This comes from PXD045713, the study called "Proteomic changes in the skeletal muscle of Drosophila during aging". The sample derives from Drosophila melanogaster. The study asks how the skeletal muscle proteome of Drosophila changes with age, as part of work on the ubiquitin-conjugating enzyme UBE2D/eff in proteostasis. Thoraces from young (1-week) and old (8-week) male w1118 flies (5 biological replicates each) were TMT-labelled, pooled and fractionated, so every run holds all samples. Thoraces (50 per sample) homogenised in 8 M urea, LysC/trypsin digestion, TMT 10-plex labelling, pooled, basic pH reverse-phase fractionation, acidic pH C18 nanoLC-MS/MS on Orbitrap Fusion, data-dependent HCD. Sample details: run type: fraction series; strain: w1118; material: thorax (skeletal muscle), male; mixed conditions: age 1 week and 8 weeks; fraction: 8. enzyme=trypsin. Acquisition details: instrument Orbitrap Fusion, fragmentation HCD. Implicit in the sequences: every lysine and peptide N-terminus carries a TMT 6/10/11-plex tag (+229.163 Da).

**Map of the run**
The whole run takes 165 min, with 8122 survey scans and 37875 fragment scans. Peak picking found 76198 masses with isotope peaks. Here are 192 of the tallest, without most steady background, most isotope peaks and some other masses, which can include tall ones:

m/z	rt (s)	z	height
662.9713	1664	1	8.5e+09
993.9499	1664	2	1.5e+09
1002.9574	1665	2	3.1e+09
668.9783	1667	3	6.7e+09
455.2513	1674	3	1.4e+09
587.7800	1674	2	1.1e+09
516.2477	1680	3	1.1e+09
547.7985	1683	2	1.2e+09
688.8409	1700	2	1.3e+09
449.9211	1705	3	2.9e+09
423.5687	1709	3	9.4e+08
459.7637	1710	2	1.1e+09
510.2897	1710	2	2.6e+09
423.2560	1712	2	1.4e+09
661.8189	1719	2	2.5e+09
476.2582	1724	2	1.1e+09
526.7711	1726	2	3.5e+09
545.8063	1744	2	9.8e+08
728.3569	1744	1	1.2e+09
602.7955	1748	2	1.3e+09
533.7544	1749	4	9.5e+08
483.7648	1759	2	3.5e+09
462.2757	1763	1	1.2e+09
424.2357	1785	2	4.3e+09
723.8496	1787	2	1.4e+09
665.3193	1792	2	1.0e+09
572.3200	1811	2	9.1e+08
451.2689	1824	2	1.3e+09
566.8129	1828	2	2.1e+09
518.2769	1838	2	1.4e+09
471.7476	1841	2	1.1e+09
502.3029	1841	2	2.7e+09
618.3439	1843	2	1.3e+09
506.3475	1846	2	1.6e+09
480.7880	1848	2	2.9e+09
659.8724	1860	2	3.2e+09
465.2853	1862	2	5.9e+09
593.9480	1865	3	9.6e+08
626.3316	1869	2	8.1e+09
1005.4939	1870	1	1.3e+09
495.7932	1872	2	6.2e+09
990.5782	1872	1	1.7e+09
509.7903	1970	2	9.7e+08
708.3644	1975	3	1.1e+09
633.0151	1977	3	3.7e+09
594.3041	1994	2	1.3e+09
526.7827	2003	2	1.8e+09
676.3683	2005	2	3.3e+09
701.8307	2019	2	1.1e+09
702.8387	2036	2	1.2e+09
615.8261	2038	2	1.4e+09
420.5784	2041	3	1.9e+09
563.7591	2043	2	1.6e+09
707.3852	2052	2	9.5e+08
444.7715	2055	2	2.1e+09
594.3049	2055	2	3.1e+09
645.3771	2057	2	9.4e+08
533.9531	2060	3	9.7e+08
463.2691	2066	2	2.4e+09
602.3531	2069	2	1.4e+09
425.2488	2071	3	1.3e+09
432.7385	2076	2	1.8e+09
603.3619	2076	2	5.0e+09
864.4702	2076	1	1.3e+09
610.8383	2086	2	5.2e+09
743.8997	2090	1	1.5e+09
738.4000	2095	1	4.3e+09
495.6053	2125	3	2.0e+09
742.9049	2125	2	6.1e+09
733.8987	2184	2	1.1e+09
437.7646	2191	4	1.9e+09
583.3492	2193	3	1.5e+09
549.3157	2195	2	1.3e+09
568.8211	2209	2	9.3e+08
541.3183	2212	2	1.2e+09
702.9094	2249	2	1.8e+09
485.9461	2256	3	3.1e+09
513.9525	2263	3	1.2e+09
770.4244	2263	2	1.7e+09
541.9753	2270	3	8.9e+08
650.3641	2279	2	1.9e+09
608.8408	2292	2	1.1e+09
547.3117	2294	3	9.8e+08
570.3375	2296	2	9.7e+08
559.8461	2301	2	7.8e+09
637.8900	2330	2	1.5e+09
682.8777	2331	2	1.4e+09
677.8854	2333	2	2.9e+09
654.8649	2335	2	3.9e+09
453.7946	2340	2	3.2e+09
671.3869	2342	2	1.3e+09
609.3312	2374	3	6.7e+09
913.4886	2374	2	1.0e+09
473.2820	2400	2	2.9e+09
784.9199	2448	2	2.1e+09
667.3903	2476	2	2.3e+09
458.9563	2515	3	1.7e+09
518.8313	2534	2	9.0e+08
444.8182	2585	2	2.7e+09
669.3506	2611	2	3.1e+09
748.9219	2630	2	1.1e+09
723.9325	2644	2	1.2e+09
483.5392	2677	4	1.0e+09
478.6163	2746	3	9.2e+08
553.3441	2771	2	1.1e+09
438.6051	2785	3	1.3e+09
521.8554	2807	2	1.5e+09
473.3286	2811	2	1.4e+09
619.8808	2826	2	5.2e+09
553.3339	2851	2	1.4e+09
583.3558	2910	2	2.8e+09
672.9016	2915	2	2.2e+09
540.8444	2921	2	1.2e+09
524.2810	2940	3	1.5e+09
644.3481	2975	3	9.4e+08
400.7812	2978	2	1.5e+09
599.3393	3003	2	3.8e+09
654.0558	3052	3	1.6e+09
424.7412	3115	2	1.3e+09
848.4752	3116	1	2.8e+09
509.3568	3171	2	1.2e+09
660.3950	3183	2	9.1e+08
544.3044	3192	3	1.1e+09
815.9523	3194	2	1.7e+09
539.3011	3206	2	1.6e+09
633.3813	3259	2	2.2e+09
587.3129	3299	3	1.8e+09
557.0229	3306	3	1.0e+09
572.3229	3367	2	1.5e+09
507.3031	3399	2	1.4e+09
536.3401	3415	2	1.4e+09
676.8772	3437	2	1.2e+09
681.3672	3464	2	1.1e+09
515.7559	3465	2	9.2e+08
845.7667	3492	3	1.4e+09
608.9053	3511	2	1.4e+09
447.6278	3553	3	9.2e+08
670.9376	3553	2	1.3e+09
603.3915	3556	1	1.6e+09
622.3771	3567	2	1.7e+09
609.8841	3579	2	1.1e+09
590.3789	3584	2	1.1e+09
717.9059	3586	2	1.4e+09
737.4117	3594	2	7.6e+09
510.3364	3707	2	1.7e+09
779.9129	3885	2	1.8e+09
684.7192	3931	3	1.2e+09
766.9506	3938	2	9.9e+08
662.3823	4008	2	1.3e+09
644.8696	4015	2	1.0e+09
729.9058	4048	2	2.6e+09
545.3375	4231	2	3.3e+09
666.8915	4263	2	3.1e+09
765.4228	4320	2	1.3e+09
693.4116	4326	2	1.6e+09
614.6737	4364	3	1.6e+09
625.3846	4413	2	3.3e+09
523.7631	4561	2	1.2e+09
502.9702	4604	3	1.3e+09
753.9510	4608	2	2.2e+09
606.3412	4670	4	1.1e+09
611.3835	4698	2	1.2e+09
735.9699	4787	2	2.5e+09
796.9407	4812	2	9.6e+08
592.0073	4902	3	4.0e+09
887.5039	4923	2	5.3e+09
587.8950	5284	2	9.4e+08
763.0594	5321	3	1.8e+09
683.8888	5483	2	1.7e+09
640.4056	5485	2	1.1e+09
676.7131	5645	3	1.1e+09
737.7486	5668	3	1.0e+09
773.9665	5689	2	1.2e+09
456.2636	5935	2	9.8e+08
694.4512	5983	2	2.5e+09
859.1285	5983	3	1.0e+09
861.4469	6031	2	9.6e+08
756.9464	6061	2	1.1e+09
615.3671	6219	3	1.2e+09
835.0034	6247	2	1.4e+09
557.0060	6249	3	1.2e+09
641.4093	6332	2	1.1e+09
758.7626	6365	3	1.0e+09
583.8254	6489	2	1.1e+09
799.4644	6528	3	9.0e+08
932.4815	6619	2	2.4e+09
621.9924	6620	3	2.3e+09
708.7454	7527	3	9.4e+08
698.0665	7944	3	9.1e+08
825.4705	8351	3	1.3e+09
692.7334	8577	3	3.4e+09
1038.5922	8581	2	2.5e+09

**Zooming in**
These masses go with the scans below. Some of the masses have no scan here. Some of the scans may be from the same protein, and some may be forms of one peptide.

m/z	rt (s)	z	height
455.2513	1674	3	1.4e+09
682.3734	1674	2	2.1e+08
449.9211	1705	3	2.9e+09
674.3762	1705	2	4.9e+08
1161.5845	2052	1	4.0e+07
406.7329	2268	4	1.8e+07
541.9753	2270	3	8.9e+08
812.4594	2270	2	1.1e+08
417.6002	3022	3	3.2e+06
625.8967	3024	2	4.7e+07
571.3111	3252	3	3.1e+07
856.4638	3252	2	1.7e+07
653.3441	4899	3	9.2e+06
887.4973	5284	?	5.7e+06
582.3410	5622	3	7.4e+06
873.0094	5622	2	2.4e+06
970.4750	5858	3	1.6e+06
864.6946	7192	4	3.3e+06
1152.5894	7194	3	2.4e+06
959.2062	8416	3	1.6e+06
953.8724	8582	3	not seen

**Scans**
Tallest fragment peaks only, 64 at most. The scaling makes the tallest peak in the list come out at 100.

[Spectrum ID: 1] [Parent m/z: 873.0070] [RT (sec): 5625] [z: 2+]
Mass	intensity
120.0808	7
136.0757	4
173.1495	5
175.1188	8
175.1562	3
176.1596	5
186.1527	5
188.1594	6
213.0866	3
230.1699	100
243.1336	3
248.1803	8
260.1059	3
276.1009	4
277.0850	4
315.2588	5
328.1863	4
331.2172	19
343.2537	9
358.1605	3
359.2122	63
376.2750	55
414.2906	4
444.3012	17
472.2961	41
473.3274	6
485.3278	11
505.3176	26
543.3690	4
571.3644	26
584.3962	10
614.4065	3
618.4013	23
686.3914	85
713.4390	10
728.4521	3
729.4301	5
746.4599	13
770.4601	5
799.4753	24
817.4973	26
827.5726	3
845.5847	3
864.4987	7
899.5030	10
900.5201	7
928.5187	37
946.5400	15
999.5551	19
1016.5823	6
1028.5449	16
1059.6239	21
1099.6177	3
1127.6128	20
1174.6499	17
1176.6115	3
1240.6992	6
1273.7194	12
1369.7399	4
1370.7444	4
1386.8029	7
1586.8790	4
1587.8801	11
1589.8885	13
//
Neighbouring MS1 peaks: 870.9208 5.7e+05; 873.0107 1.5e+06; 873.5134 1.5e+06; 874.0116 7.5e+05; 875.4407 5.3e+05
Candidate peptides:
#1 EIVDLEAQLEK (0.99)
Assigned peaks:
mz,ion
376.2750,y1
505.3176,y2
618.4013,y3
746.4599,y4
817.4973,y5
946.5400,y6
1059.6239,y7
1174.6499,y8
1273.7194,y9
1386.8029,y10
359.2122,b1
472.2961,b2
571.3644,b3
686.3914,b4
799.4753,b5
928.5187,b6
999.5551,b7
1127.6128,b8
1240.6992,b9
1369.7399,b10
728.4521,y4-H2O
729.4301,y4-NH3
331.2172,a1
444.3012,a2
543.3690,a3
900.5201,a6
1099.6177,a8
864.4987,p-NH3(2+)
243.1336,int. LE
328.1863,int. IVD
358.1605,int. DLE
230.1699,tag ion
1370.7444,b10 13C

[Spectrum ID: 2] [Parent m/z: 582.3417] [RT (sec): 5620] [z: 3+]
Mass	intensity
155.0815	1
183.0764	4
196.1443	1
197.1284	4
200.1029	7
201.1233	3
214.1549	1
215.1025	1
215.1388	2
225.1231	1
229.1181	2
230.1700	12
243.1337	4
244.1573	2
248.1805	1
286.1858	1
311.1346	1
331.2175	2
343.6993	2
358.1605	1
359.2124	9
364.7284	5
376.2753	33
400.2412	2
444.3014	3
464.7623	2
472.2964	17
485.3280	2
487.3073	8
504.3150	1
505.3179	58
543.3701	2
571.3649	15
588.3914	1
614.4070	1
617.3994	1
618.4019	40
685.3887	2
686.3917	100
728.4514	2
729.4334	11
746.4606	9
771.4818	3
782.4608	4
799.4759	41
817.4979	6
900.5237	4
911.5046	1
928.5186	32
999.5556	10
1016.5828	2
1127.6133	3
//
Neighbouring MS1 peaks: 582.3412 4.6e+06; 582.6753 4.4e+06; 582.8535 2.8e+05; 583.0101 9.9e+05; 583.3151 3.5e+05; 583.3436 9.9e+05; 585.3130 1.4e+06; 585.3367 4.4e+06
Same neutral mass as scan 1, at another charge and at about the same time. The peaks in common include that scan's b6, b7, b8, y1, y2, y3, y4 and y5.
Candidate peptides:
#1 EIVDLEAQLEK (0.99)
Assigned peaks:
mz,ion
376.2753,y1
505.3179,y2
618.4019,y3
746.4606,y4
817.4979,y5
359.2124,b1
472.2964,b2
571.3649,b3
686.3917,b4
799.4759,b5
928.5186,b6
999.5556,b7
1127.6133,b8
487.3073,y2-H2O
244.1573,y2-H2O(2+)
728.4514,y4-H2O
729.4334,y4-NH3
364.7284,y4-H2O(2+)
685.3887,y10-NH3(2+)
331.2175,a1
444.3014,a2
543.3701,a3
771.4818,a5
900.5237,a6
200.1029,int. AQ
201.1233,int. DL-CO
215.1025,int. VD
215.1388,int. LE-CO
225.1231,int. LE-H2O
229.1181,int. DL
243.1337,int. LE
358.1605,int. DLE
230.1700,tag ion

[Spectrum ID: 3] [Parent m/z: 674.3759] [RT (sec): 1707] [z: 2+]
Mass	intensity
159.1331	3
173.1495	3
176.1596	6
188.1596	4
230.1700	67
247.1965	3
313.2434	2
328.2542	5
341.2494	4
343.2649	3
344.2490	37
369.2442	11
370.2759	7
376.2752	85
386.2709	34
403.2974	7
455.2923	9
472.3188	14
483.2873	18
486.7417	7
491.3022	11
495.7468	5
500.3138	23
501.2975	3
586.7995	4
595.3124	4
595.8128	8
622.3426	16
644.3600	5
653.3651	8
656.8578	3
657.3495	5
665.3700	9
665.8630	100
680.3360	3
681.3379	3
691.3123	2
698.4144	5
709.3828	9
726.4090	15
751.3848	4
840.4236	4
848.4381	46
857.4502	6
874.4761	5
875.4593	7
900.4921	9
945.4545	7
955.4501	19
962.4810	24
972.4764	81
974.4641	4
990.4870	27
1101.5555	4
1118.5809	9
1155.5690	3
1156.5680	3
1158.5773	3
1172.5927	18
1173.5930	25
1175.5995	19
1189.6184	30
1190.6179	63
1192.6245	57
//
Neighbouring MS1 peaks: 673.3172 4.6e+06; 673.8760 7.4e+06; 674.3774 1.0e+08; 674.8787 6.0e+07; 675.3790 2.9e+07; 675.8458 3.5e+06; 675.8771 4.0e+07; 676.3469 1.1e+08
Candidate peptides:
#1 RNPEMDK (0.99)
Assigned peaks:
mz,ion
376.2752,y1
491.3022,y2
622.3426,y3
751.3848,y4
848.4381,y5
962.4810,y6
386.2709,b1
500.3138,b2
726.4090,b4
857.4502,b5
972.4764,b6
486.7417,b6(2+)
945.4545,y6-NH3
483.2873,b2-NH3
709.3828,b4-NH3
840.4236,b5-NH3
955.4501,b6-NH3
472.3188,a2
698.4144,a4
665.3700,p-H2O(2+)
665.8630,p-NH3(2+)
230.1700,tag ion

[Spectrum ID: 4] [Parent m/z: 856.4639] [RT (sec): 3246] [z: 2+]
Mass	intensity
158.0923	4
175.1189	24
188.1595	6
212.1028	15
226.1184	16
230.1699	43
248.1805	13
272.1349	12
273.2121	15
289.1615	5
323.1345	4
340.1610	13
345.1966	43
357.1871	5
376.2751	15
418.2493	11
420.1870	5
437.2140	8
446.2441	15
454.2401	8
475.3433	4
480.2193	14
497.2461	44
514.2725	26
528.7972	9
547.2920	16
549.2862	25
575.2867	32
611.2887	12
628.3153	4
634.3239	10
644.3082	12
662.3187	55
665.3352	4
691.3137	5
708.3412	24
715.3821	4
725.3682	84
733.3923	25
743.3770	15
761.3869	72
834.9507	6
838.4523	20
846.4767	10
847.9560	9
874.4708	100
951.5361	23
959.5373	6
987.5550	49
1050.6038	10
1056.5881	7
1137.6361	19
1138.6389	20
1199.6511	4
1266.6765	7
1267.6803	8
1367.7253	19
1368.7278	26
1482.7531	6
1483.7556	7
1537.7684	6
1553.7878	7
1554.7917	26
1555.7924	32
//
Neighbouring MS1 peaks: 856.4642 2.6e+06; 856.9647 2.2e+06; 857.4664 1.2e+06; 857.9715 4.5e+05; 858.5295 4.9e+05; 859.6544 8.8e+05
Candidate peptides:
#1 DTESVLIPNPQNR (0.99)
Assigned peaks:
mz,ion
175.1189,y1
289.1615,y2
514.2725,y4
628.3153,y5
725.3682,y6
838.4523,y7
951.5361,y8
1050.6038,y9
1137.6361,y10
1266.6765,y11
1367.7253,y12
345.1966,b1
446.2441,b2
575.2867,b3
662.3187,b4
761.3869,b5
874.4708,b6
987.5550,b7
158.0923,y1-NH3
272.1349,y2-NH3
497.2461,y4-NH3
611.2887,y5-NH3
708.3412,y6-NH3
644.3082,b4-H2O
743.3770,b5-H2O
418.2493,a2
547.2920,a3
634.3239,a4
733.3923,a5
846.4767,a6
847.9560,p-NH3(2+)
212.1028,int. PN
226.1184,int. PQ
340.1610,int. NPQ
437.2140,int. PNPQ
230.1699,tag ion
1138.6389,y10 13C
1267.6803,y11 13C
1368.7278,y12 13C

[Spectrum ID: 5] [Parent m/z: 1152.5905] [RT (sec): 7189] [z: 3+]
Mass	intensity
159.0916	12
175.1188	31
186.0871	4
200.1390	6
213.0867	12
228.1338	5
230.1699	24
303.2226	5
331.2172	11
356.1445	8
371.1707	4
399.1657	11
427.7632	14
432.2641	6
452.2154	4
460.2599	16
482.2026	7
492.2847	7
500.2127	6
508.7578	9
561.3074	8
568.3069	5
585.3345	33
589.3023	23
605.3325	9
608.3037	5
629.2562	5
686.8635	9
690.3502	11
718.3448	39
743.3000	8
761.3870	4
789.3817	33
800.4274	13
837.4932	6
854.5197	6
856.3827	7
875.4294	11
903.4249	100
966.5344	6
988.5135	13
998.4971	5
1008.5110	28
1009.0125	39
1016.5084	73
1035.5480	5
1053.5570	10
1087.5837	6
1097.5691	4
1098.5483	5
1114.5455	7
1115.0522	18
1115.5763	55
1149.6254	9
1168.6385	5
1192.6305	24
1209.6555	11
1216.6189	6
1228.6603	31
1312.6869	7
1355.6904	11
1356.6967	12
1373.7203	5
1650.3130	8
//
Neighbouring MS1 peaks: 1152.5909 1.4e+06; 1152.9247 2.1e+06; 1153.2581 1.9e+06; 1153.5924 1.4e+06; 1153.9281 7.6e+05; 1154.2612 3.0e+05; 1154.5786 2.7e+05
Candidate peptides:
#1 TEEEANLVLPDWTENIYPEEIRPLAER (0.99)
Assigned peaks:
mz,ion
175.1188,y1
585.3345,y5
854.5197,y7
427.7632,y7(2+)
492.2847,y8(2+)
1209.6555,y10
605.3325,y10(2+)
686.8635,y11(2+)
800.4274,y13(2+)
1008.5110,y16(2+)
1114.5455,y18(2+)
331.2172,b1
460.2599,b2
589.3023,b3
718.3448,b4
789.3817,b5
903.4249,b6
1016.5084,b7
1115.5763,b8
1228.6603,b9
568.3069,y5-NH3
837.4932,y7-NH3
966.5344,y8-NH3
1192.6305,y10-NH3
1355.6904,y11-NH3
998.4971,b7-H2O
1097.5691,b8-H2O
1098.5483,b8-NH3
303.2226,a1
432.2641,a2
561.3074,a3
690.3502,a4
761.3870,a5
875.4294,a6
988.5135,a7
1087.5837,a8
186.0871,int. AN
200.1390,int. NL-CO
213.0867,int. PD
228.1338,int. NL
356.1445,int. PEE
399.1657,int. PDW
500.2127,int. PDWT
629.2562,int. PDWTE
743.3000,int. PDWTEN
159.0916,W immonium
230.1699,tag ion
1009.0125,y16(2+) 13C
1356.6967,y11-NH3 13C

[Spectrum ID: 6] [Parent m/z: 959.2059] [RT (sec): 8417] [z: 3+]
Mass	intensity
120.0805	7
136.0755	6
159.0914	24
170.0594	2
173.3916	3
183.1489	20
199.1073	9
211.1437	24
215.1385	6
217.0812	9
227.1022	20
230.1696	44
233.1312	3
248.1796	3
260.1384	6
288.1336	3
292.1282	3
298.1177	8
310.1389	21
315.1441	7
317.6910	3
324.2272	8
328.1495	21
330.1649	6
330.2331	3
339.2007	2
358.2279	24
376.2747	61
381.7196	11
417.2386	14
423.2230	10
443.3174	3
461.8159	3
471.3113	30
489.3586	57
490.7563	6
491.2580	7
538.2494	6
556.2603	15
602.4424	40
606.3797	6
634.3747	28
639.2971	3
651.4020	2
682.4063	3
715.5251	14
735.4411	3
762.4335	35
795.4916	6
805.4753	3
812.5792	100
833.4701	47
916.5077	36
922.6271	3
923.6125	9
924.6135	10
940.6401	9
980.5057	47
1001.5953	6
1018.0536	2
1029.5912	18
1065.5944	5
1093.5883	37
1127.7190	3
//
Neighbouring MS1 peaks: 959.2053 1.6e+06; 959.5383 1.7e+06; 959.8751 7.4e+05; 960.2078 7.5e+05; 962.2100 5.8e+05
Candidate peptides:
#1 QLYQAM[Oxidation]LPETLDTWQPLILK (0.99)
Assigned peaks:
mz,ion
376.2747,y1
489.3586,y2
602.4424,y3
715.5251,y4
812.5792,y5
940.6401,y6
358.2279,b1
471.3113,b2
634.3747,b3
762.4335,b4
833.4701,b5
980.5057,b6
1093.5883,b7
923.6125,y6-NH3
916.5077,b6-CH4SO
1029.5912,b7-CH4SO
330.2331,a1
443.3174,a2
606.3797,a3
805.4753,a5
1065.5944,a7
183.1489,int. LP-CO
199.1073,int. PE-CO
211.1437,int. LP
215.1385,int. TL
217.0812,int. DT
227.1022,int. PE
260.1384,int. TW-CO
288.1336,int. TW
292.1282,int. YQ
310.1389,int. PET-H2O
315.1441,int. WQ
324.2272,int. PLI
328.1495,int. PET
330.1649,int. TLD
339.2007,int. QPL
556.2603,int. PETLD
136.0755,Y immonium
159.0914,W immonium
230.1696,tag ion
924.6135,y6-NH3 13C

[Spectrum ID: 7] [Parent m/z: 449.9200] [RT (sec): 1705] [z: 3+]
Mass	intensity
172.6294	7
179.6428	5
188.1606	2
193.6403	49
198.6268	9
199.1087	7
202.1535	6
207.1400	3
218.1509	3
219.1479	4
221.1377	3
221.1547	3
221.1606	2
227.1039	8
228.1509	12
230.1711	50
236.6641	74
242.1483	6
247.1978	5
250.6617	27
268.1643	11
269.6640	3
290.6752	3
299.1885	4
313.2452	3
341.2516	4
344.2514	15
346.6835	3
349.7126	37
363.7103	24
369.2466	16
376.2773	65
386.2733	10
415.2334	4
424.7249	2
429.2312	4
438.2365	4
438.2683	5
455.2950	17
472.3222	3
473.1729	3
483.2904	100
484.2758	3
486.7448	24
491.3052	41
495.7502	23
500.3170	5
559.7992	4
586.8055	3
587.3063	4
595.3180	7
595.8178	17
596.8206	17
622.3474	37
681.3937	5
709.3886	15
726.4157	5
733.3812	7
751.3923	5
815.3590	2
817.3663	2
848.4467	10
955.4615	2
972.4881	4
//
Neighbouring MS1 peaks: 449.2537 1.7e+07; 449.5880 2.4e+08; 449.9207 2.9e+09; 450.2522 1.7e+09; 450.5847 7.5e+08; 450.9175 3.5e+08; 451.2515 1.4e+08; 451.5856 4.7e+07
The same neutral mass as scan 3, at another charge and at about the same time. Shared peaks include scan 3's b4, b6, b6(2+), y1, y2, y3, y4 and y5.
Candidate peptides:
#1 RNPEMDK (0.99)
Assigned peaks:
mz,ion
376.2773,y1
491.3052,y2
622.3474,y3
751.3923,y4
848.4467,y5
424.7249,y5(2+)
386.2733,b1
193.6403,b1(2+)
500.3170,b2
250.6617,b2(2+)
299.1885,b3(2+)
726.4157,b4
363.7103,b4(2+)
429.2312,b5(2+)
972.4881,b6
486.7448,b6(2+)
733.3812,y4-H2O
483.2904,b2-NH3
242.1483,b2-NH3(2+)
290.6752,b3-NH3(2+)
709.3886,b4-NH3
955.4615,b6-NH3
472.3222,a2
199.1087,int. PE-CO
227.1039,int. PE
473.1729,int. PEMD
230.1711,tag ion

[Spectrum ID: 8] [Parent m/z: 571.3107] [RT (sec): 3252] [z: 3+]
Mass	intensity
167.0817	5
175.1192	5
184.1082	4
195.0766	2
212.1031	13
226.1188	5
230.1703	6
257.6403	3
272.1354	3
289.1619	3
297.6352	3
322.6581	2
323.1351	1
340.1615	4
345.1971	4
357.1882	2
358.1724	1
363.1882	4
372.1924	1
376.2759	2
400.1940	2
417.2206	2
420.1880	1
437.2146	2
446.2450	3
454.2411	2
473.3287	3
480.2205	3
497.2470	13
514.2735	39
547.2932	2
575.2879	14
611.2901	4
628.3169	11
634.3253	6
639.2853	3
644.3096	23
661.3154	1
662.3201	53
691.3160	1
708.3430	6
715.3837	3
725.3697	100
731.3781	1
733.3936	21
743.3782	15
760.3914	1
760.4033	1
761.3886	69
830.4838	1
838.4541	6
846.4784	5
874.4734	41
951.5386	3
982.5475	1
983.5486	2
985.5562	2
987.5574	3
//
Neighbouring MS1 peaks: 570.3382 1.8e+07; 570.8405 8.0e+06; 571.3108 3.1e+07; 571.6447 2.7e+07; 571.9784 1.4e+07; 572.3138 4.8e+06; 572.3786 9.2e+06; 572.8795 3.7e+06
The same neutral mass as scan 4, at another charge and at about the same time. Recurring here: scan 4's b7, y1, y2, y4, y5, y6, y7 and y8.
Candidate peptides:
#1 DTESVLIPNPQNR (0.99)
Assigned peaks:
mz,ion
175.1192,y1
289.1619,y2
417.2206,y3
514.2735,y4
257.6403,y4(2+)
628.3169,y5
725.3697,y6
363.1882,y6(2+)
838.4541,y7
951.5386,y8
345.1971,b1
446.2450,b2
575.2879,b3
662.3201,b4
761.3886,b5
874.4734,b6
987.5574,b7
272.1354,y2-NH3
400.1940,y3-NH3
497.2470,y4-NH3
611.2901,y5-NH3
708.3430,y6-NH3
644.3096,b4-H2O
743.3782,b5-H2O
547.2932,a3
634.3253,a4
733.3936,a5
846.4784,a6
184.1082,int. PN-CO
212.1031,int. PN
226.1188,int. PQ
340.1615,int. NPQ
437.2146,int. PNPQ
230.1703,tag ion

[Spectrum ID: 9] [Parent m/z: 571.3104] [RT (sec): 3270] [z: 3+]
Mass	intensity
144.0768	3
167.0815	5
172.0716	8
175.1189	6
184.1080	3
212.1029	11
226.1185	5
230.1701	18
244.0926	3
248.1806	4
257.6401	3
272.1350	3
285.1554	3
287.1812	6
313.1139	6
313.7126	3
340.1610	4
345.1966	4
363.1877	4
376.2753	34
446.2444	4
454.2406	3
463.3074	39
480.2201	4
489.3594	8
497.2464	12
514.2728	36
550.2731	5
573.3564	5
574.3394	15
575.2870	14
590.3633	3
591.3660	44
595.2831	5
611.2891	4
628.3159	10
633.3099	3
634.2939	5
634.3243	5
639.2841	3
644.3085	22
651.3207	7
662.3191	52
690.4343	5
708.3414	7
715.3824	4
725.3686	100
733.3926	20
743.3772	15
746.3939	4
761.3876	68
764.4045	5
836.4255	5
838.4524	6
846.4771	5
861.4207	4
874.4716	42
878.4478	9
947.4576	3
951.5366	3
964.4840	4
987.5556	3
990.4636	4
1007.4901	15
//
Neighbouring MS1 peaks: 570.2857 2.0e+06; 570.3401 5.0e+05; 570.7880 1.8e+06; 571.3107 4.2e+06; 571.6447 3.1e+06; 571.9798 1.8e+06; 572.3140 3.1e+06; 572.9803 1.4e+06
Same precursor as scan 8 and at about the same time. Recurring here: that scan's y1, y4, y4(2+), y5, y6, y6(2+), y7 and y8.
Candidate peptides:
#1 DTESVLIPNPQNR (0.99)
Assigned peaks:
mz,ion
175.1189,y1
514.2728,y4
257.6401,y4(2+)
628.3159,y5
725.3686,y6
363.1877,y6(2+)
838.4524,y7
951.5366,y8
345.1966,b1
446.2444,b2
575.2870,b3
662.3191,b4
761.3876,b5
874.4716,b6
987.5556,b7
272.1350,y2-NH3
497.2464,y4-NH3
611.2891,y5-NH3
708.3414,y6-NH3
644.3085,b4-H2O
743.3772,b5-H2O
634.3243,a4
733.3926,a5
846.4771,a6
184.1080,int. PN-CO
212.1029,int. PN
226.1185,int. PQ
340.1610,int. NPQ
230.1701,tag ion

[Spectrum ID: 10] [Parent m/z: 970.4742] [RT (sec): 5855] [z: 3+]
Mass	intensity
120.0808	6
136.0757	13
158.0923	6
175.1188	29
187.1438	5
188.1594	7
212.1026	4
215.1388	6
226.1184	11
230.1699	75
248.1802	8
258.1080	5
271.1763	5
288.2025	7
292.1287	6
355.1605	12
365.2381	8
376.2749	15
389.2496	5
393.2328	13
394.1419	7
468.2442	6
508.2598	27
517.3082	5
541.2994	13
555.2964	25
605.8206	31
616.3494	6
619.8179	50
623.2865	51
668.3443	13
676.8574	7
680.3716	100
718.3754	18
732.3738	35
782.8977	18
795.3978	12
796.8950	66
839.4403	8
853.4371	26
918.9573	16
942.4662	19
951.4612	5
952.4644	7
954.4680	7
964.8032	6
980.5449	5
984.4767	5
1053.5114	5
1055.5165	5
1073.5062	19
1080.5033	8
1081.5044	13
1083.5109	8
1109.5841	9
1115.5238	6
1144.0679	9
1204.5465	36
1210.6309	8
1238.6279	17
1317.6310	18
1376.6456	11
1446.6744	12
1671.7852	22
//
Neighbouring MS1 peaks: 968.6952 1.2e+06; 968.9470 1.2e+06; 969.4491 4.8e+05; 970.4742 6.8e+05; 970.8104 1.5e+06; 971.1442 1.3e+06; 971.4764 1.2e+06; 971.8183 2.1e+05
Candidate peptides:
#1 YDDKEEPQEIMMFDYQTLR (0.99)
Assigned peaks:
mz,ion
175.1188,y1
288.2025,y2
389.2496,y3
517.3082,y4
680.3716,y5
795.3978,y6
942.4662,y7
1073.5062,y8
1204.5465,y9
1317.6310,y10
1446.6744,y11
1671.7852,y13
1144.0679,y16(2+)
393.2328,b1
508.2598,b2
623.2865,b3
980.5449,b4
1109.5841,b5
555.2964,b5(2+)
1238.6279,b6
619.8179,b6(2+)
668.3443,b7(2+)
732.3738,b8(2+)
796.8950,b9(2+)
853.4371,b10(2+)
918.9573,b11(2+)
984.4767,b12(2+)
1115.5238,b14(2+)
158.0923,y1-NH3
271.1763,y2-NH3
365.2381,a1
1210.6309,a6
964.8032,p-NH3(3+)
187.1438,int. TL-CO
215.1388,int. TL
226.1184,int. PQ
258.1080,int. QE
292.1287,int. YQ
355.1605,int. EPQ
394.1419,int. MFD
468.2442,int. PQEI
616.3494,int. KEE
120.0808,F immonium
136.0757,Y immonium
230.1699,tag ion

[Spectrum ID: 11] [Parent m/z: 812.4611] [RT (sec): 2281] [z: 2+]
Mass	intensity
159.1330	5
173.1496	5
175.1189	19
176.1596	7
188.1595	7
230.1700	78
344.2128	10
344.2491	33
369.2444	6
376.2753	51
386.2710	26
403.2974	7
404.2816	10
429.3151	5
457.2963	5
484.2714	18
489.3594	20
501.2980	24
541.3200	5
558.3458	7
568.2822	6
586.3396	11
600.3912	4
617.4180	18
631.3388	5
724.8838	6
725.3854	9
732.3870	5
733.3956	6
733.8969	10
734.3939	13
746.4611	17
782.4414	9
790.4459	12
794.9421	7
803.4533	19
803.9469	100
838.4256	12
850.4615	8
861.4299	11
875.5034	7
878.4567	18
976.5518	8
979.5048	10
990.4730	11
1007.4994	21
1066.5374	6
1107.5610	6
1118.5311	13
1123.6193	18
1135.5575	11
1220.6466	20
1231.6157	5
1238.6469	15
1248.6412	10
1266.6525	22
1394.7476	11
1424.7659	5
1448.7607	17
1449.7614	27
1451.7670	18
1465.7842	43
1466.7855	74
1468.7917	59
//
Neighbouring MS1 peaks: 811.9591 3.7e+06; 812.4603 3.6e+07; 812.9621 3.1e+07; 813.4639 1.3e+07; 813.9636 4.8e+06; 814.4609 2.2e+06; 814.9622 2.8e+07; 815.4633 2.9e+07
Candidate peptides:
#1 RDFTEEQLK (0.99)
Assigned peaks:
mz,ion
376.2753,y1
489.3594,y2
617.4180,y3
746.4611,y4
875.5034,y5
976.5518,y6
1123.6193,y7
1238.6469,y8
386.2710,b1
501.2980,b2
878.4567,b5
1007.4994,b6
1135.5575,b7
568.2822,b7(2+)
1248.6412,b8
600.3912,y3-NH3
1220.6466,y8-H2O
484.2714,b2-NH3
631.3388,b3-NH3
732.3870,b4-NH3
861.4299,b5-NH3
990.4730,b6-NH3
1118.5311,b7-NH3
1231.6157,b8-NH3
850.4615,a5
979.5048,a6
1107.5610,a7
803.4533,p-H2O(2+)
803.9469,p-NH3(2+)
230.1700,tag ion

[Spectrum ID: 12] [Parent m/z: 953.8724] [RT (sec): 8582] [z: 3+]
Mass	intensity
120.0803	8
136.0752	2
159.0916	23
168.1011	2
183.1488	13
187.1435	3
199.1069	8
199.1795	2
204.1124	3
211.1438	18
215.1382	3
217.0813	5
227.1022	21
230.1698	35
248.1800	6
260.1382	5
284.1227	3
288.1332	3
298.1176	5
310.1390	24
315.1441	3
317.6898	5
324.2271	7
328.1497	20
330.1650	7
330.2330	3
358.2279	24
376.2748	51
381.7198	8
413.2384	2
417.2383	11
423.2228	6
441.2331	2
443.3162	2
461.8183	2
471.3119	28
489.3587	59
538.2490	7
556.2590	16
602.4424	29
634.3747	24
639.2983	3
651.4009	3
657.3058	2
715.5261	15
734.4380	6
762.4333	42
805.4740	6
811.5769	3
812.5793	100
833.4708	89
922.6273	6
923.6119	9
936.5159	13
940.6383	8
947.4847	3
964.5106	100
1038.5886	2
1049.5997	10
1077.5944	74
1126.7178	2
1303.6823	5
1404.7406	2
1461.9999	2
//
Compared with scan 6, the neutral mass is about 16.00 Da lighter. Recurring here: that scan's b4, b5, y1, y2, y3, y4, y5 and y6. Moved by the same mass: that scan's b6 to 964.5106, b7 to 1077.5944.
Candidate peptides:
#1 QLYQAMLPETLDTWQPLILK (0.99)
Assigned peaks:
mz,ion
376.2748,y1
489.3587,y2
602.4424,y3
715.5261,y4
812.5793,y5
940.6383,y6
1126.7178,y7
1049.5997,y16(2+)
358.2279,b1
471.3119,b2
634.3747,b3
762.4333,b4
833.4708,b5
964.5106,b6
1077.5944,b7
1303.6823,b9
1404.7406,b10
923.6119,y6-NH3
947.4847,b6-NH3
330.2330,a1
443.3162,a2
734.4380,a4
805.4740,a5
936.5159,a6
183.1488,int. LP-CO
187.1435,int. TL-CO
199.1069,int. PE-CO
211.1438,int. LP
215.1382,int. TL
217.0813,int. DT
227.1022,int. PE
260.1382,int. TW-CO
288.1332,int. TW
310.1390,int. PET-H2O
315.1441,int. WQ
324.2271,int. PLI
328.1497,int. PET
330.1650,int. TLD
441.2331,int. LPET
556.2590,int. PETLD
657.3058,int. PETLDT
136.0752,Y immonium
159.0916,W immonium
230.1698,tag ion

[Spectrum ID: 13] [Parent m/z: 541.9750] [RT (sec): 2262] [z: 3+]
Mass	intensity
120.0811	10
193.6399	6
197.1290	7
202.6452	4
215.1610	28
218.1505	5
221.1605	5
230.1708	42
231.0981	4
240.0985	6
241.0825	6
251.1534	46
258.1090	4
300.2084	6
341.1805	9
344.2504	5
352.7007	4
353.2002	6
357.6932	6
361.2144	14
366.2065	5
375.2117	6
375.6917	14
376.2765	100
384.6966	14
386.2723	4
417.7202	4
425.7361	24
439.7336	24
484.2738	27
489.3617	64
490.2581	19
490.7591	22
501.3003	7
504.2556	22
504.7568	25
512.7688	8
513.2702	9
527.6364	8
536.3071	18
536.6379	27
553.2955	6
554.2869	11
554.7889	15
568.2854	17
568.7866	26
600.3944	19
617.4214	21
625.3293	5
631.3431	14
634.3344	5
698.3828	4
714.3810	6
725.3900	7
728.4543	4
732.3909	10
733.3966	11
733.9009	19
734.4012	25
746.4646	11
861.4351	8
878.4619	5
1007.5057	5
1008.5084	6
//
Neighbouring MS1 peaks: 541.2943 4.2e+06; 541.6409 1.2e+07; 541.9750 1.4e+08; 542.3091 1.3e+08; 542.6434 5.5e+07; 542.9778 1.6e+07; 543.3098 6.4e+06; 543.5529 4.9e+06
Same neutral mass as scan 11, in a different charge state and at about the same time. Recurring here: that scan's b2, b5, b6, b7(2+), y1, y2, y3 and y4.
Candidate peptides:
#1 RDFTEEQLK (0.99)
Assigned peaks:
mz,ion
376.2765,y1
489.3617,y2
617.4214,y3
746.4646,y4
386.2723,b1
193.6399,b1(2+)
501.3003,b2
251.1534,b2(2+)
375.2117,b4(2+)
878.4619,b5
439.7336,b5(2+)
1007.5057,b6
504.2556,b6(2+)
568.2854,b7(2+)
600.3944,y3-NH3
728.4543,y4-H2O
484.2738,b2-NH3
631.3431,b3-NH3
732.3909,b4-NH3
366.2065,b4-H2O(2+)
861.4351,b5-NH3
536.3071,p-NH3(3+)
231.0981,int. TE
240.0985,int. EQ-H2O
258.1090,int. EQ
120.0811,F immonium
230.1708,tag ion
504.7568,b6(2+) 13C
536.6379,p-NH3(3+) 13C
1008.5084,b6 13C

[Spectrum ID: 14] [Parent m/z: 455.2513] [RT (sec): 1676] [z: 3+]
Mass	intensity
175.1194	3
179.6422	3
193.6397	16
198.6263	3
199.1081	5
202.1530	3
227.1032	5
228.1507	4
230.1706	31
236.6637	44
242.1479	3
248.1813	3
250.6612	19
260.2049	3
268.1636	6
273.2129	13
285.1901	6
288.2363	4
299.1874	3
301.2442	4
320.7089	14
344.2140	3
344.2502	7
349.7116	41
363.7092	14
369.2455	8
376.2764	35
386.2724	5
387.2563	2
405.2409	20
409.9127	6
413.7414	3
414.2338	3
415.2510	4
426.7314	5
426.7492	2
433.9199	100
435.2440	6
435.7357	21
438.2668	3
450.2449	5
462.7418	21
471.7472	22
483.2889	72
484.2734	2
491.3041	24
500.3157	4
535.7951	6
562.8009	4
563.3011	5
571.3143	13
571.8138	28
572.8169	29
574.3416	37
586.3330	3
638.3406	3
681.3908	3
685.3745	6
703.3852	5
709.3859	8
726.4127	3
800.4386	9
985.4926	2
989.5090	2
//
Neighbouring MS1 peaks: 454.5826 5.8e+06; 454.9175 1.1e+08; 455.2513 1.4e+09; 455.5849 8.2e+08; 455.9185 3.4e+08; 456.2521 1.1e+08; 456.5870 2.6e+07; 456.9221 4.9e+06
Compared with scan 7, this peptide measures about 15.99 Da heavier. The peaks in common include that scan's b1(2+), b2, b2(2+), b3(2+), b4, b4(2+), y1 and y2. Shifted by that mass: that scan's y3 to 638.3406.
Candidate peptides:
#1 RNPEM[Oxidation]DK (0.99)
Assigned peaks:
mz,ion
376.2764,y1
491.3041,y2
638.3406,y3
386.2724,b1
193.6397,b1(2+)
500.3157,b2
250.6612,b2(2+)
299.1874,b3(2+)
726.4127,b4
363.7092,b4(2+)
574.3416,y3-CH4SO
703.3852,y4-CH4SO
800.4386,y5-CH4SO
483.2889,b2-NH3
242.1479,b2-NH3(2+)
709.3859,b4-NH3
433.9199,p-CH4SO(3+)
230.1706,tag ion

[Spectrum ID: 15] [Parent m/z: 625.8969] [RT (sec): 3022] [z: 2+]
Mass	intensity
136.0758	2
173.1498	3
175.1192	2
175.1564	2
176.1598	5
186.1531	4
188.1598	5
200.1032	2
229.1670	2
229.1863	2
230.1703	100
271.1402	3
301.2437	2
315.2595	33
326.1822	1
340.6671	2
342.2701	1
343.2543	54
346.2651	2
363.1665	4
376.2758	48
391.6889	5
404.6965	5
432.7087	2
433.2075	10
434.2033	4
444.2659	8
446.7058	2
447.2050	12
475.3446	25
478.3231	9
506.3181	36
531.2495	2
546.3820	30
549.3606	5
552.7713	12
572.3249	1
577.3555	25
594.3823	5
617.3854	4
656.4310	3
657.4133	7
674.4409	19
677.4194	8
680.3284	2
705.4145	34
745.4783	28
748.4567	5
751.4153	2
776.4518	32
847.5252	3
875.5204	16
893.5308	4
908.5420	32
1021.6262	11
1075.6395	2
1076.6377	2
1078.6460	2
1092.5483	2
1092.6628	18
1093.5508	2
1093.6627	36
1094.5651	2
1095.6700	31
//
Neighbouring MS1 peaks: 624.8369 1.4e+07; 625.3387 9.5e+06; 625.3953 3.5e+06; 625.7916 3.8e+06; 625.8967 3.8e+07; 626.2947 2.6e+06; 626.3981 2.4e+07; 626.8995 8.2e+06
Candidate peptides:
#1 LYAQAVK (0.99)
Assigned peaks:
mz,ion
376.2758,y1
475.3446,y2
546.3820,y3
674.4409,y4
745.4783,y5
908.5420,y6
343.2543,b1
506.3181,b2
577.3555,b3
705.4145,b4
776.4518,b5
875.5204,b6
656.4310,y4-H2O
657.4133,y4-NH3
315.2595,a1
478.3231,a2
549.3606,a3
677.4194,a4
748.4567,a5
847.5252,a6
617.3854,p-NH3(2+)
200.1032,int. AQ
271.1402,int. AQA
363.1665,int. YAQ
434.2033,int. YAQA
136.0758,Y immonium
230.1703,tag ion

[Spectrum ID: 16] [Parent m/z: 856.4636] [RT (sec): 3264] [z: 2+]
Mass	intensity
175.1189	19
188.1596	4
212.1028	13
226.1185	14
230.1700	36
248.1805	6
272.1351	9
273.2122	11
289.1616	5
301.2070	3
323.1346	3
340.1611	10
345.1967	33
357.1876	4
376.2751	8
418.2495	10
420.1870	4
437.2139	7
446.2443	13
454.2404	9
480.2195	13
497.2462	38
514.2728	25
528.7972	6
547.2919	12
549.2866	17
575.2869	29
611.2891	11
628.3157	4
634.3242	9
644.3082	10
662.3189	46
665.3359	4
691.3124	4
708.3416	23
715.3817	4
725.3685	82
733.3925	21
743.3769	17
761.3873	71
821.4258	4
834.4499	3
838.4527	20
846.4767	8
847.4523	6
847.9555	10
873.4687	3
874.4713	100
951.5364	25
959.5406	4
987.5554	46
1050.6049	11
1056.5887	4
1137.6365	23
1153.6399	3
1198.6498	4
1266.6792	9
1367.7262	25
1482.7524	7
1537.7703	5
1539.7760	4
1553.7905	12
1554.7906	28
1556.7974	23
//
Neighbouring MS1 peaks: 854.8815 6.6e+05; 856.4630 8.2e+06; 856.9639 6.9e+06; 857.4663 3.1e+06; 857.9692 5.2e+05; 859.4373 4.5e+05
Same precursor as scan 4 and at about the same time. Shared peaks include that scan's y5, y6, y7, y8, y9, y10, y11 and y12.
Candidate peptides:
#1 DTESVLIPNPQNR (0.99)
Assigned peaks:
mz,ion
175.1189,y1
289.1616,y2
514.2728,y4
628.3157,y5
725.3685,y6
838.4527,y7
951.5364,y8
1050.6049,y9
1137.6365,y10
1266.6792,y11
1367.7262,y12
345.1967,b1
446.2443,b2
575.2869,b3
662.3189,b4
761.3873,b5
874.4713,b6
987.5554,b7
1198.6498,b9
272.1351,y2-NH3
497.2462,y4-NH3
611.2891,y5-NH3
708.3416,y6-NH3
821.4258,y7-NH3
644.3082,b4-H2O
743.3769,b5-H2O
418.2495,a2
547.2919,a3
634.3242,a4
733.3925,a5
846.4767,a6
847.4523,p-H2O(2+)
847.9555,p-NH3(2+)
212.1028,int. PN
226.1185,int. PQ
340.1611,int. NPQ
437.2139,int. PNPQ
230.1700,tag ion

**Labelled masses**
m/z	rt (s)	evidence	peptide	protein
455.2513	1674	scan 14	RNPEM[Oxidation]DK	Mp20
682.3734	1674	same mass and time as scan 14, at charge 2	RNPEM[Oxidation]DK	Mp20
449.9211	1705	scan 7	RNPEMDK	Mp20
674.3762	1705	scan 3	RNPEMDK	Mp20
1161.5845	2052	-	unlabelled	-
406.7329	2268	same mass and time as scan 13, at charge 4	RDFTEEQLK	Mp20
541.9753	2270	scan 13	RDFTEEQLK	Mp20
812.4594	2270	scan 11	RDFTEEQLK	Mp20
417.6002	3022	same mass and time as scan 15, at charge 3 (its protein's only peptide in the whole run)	LYAQAVK	Ppox (rests on one peptide)
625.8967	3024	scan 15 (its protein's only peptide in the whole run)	LYAQAVK	Ppox (rests on one peptide)
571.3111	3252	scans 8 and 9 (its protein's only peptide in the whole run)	DTESVLIPNPQNR	EndoB (rests on one peptide)
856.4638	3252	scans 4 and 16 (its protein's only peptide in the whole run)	DTESVLIPNPQNR	EndoB (rests on one peptide)
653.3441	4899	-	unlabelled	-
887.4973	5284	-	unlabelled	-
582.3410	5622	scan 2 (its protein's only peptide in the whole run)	EIVDLEAQLEK	Vha100-5 (rests on one peptide)
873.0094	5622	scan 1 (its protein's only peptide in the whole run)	EIVDLEAQLEK	Vha100-5 (rests on one peptide)
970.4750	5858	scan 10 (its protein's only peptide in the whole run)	YDDKEEPQEIMMFDYQTLR	JhI-26 (rests on one peptide)
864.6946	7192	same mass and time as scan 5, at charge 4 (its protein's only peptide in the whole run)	TEEEANLVLPDWTENIYPEEIRPLAER	GH19849p (Q9VD68) (rests on one peptide)
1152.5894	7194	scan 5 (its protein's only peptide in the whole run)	TEEEANLVLPDWTENIYPEEIRPLAER	GH19849p (Q9VD68) (rests on one peptide)
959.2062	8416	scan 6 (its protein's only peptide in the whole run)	QLYQAM[Oxidation]LPETLDTWQPLILK	Jhbp14 (rests on one peptide)
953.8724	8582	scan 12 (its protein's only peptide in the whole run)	QLYQAMLPETLDTWQPLILK	Jhbp14 (rests on one peptide)

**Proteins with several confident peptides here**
- Scans 3, 7, 11, 13 and 14: 2 peptides of Muscle-specific protein 20 (Mp20, P14318). These scans cover residues 15-21 and 143-151 of its 184 residues.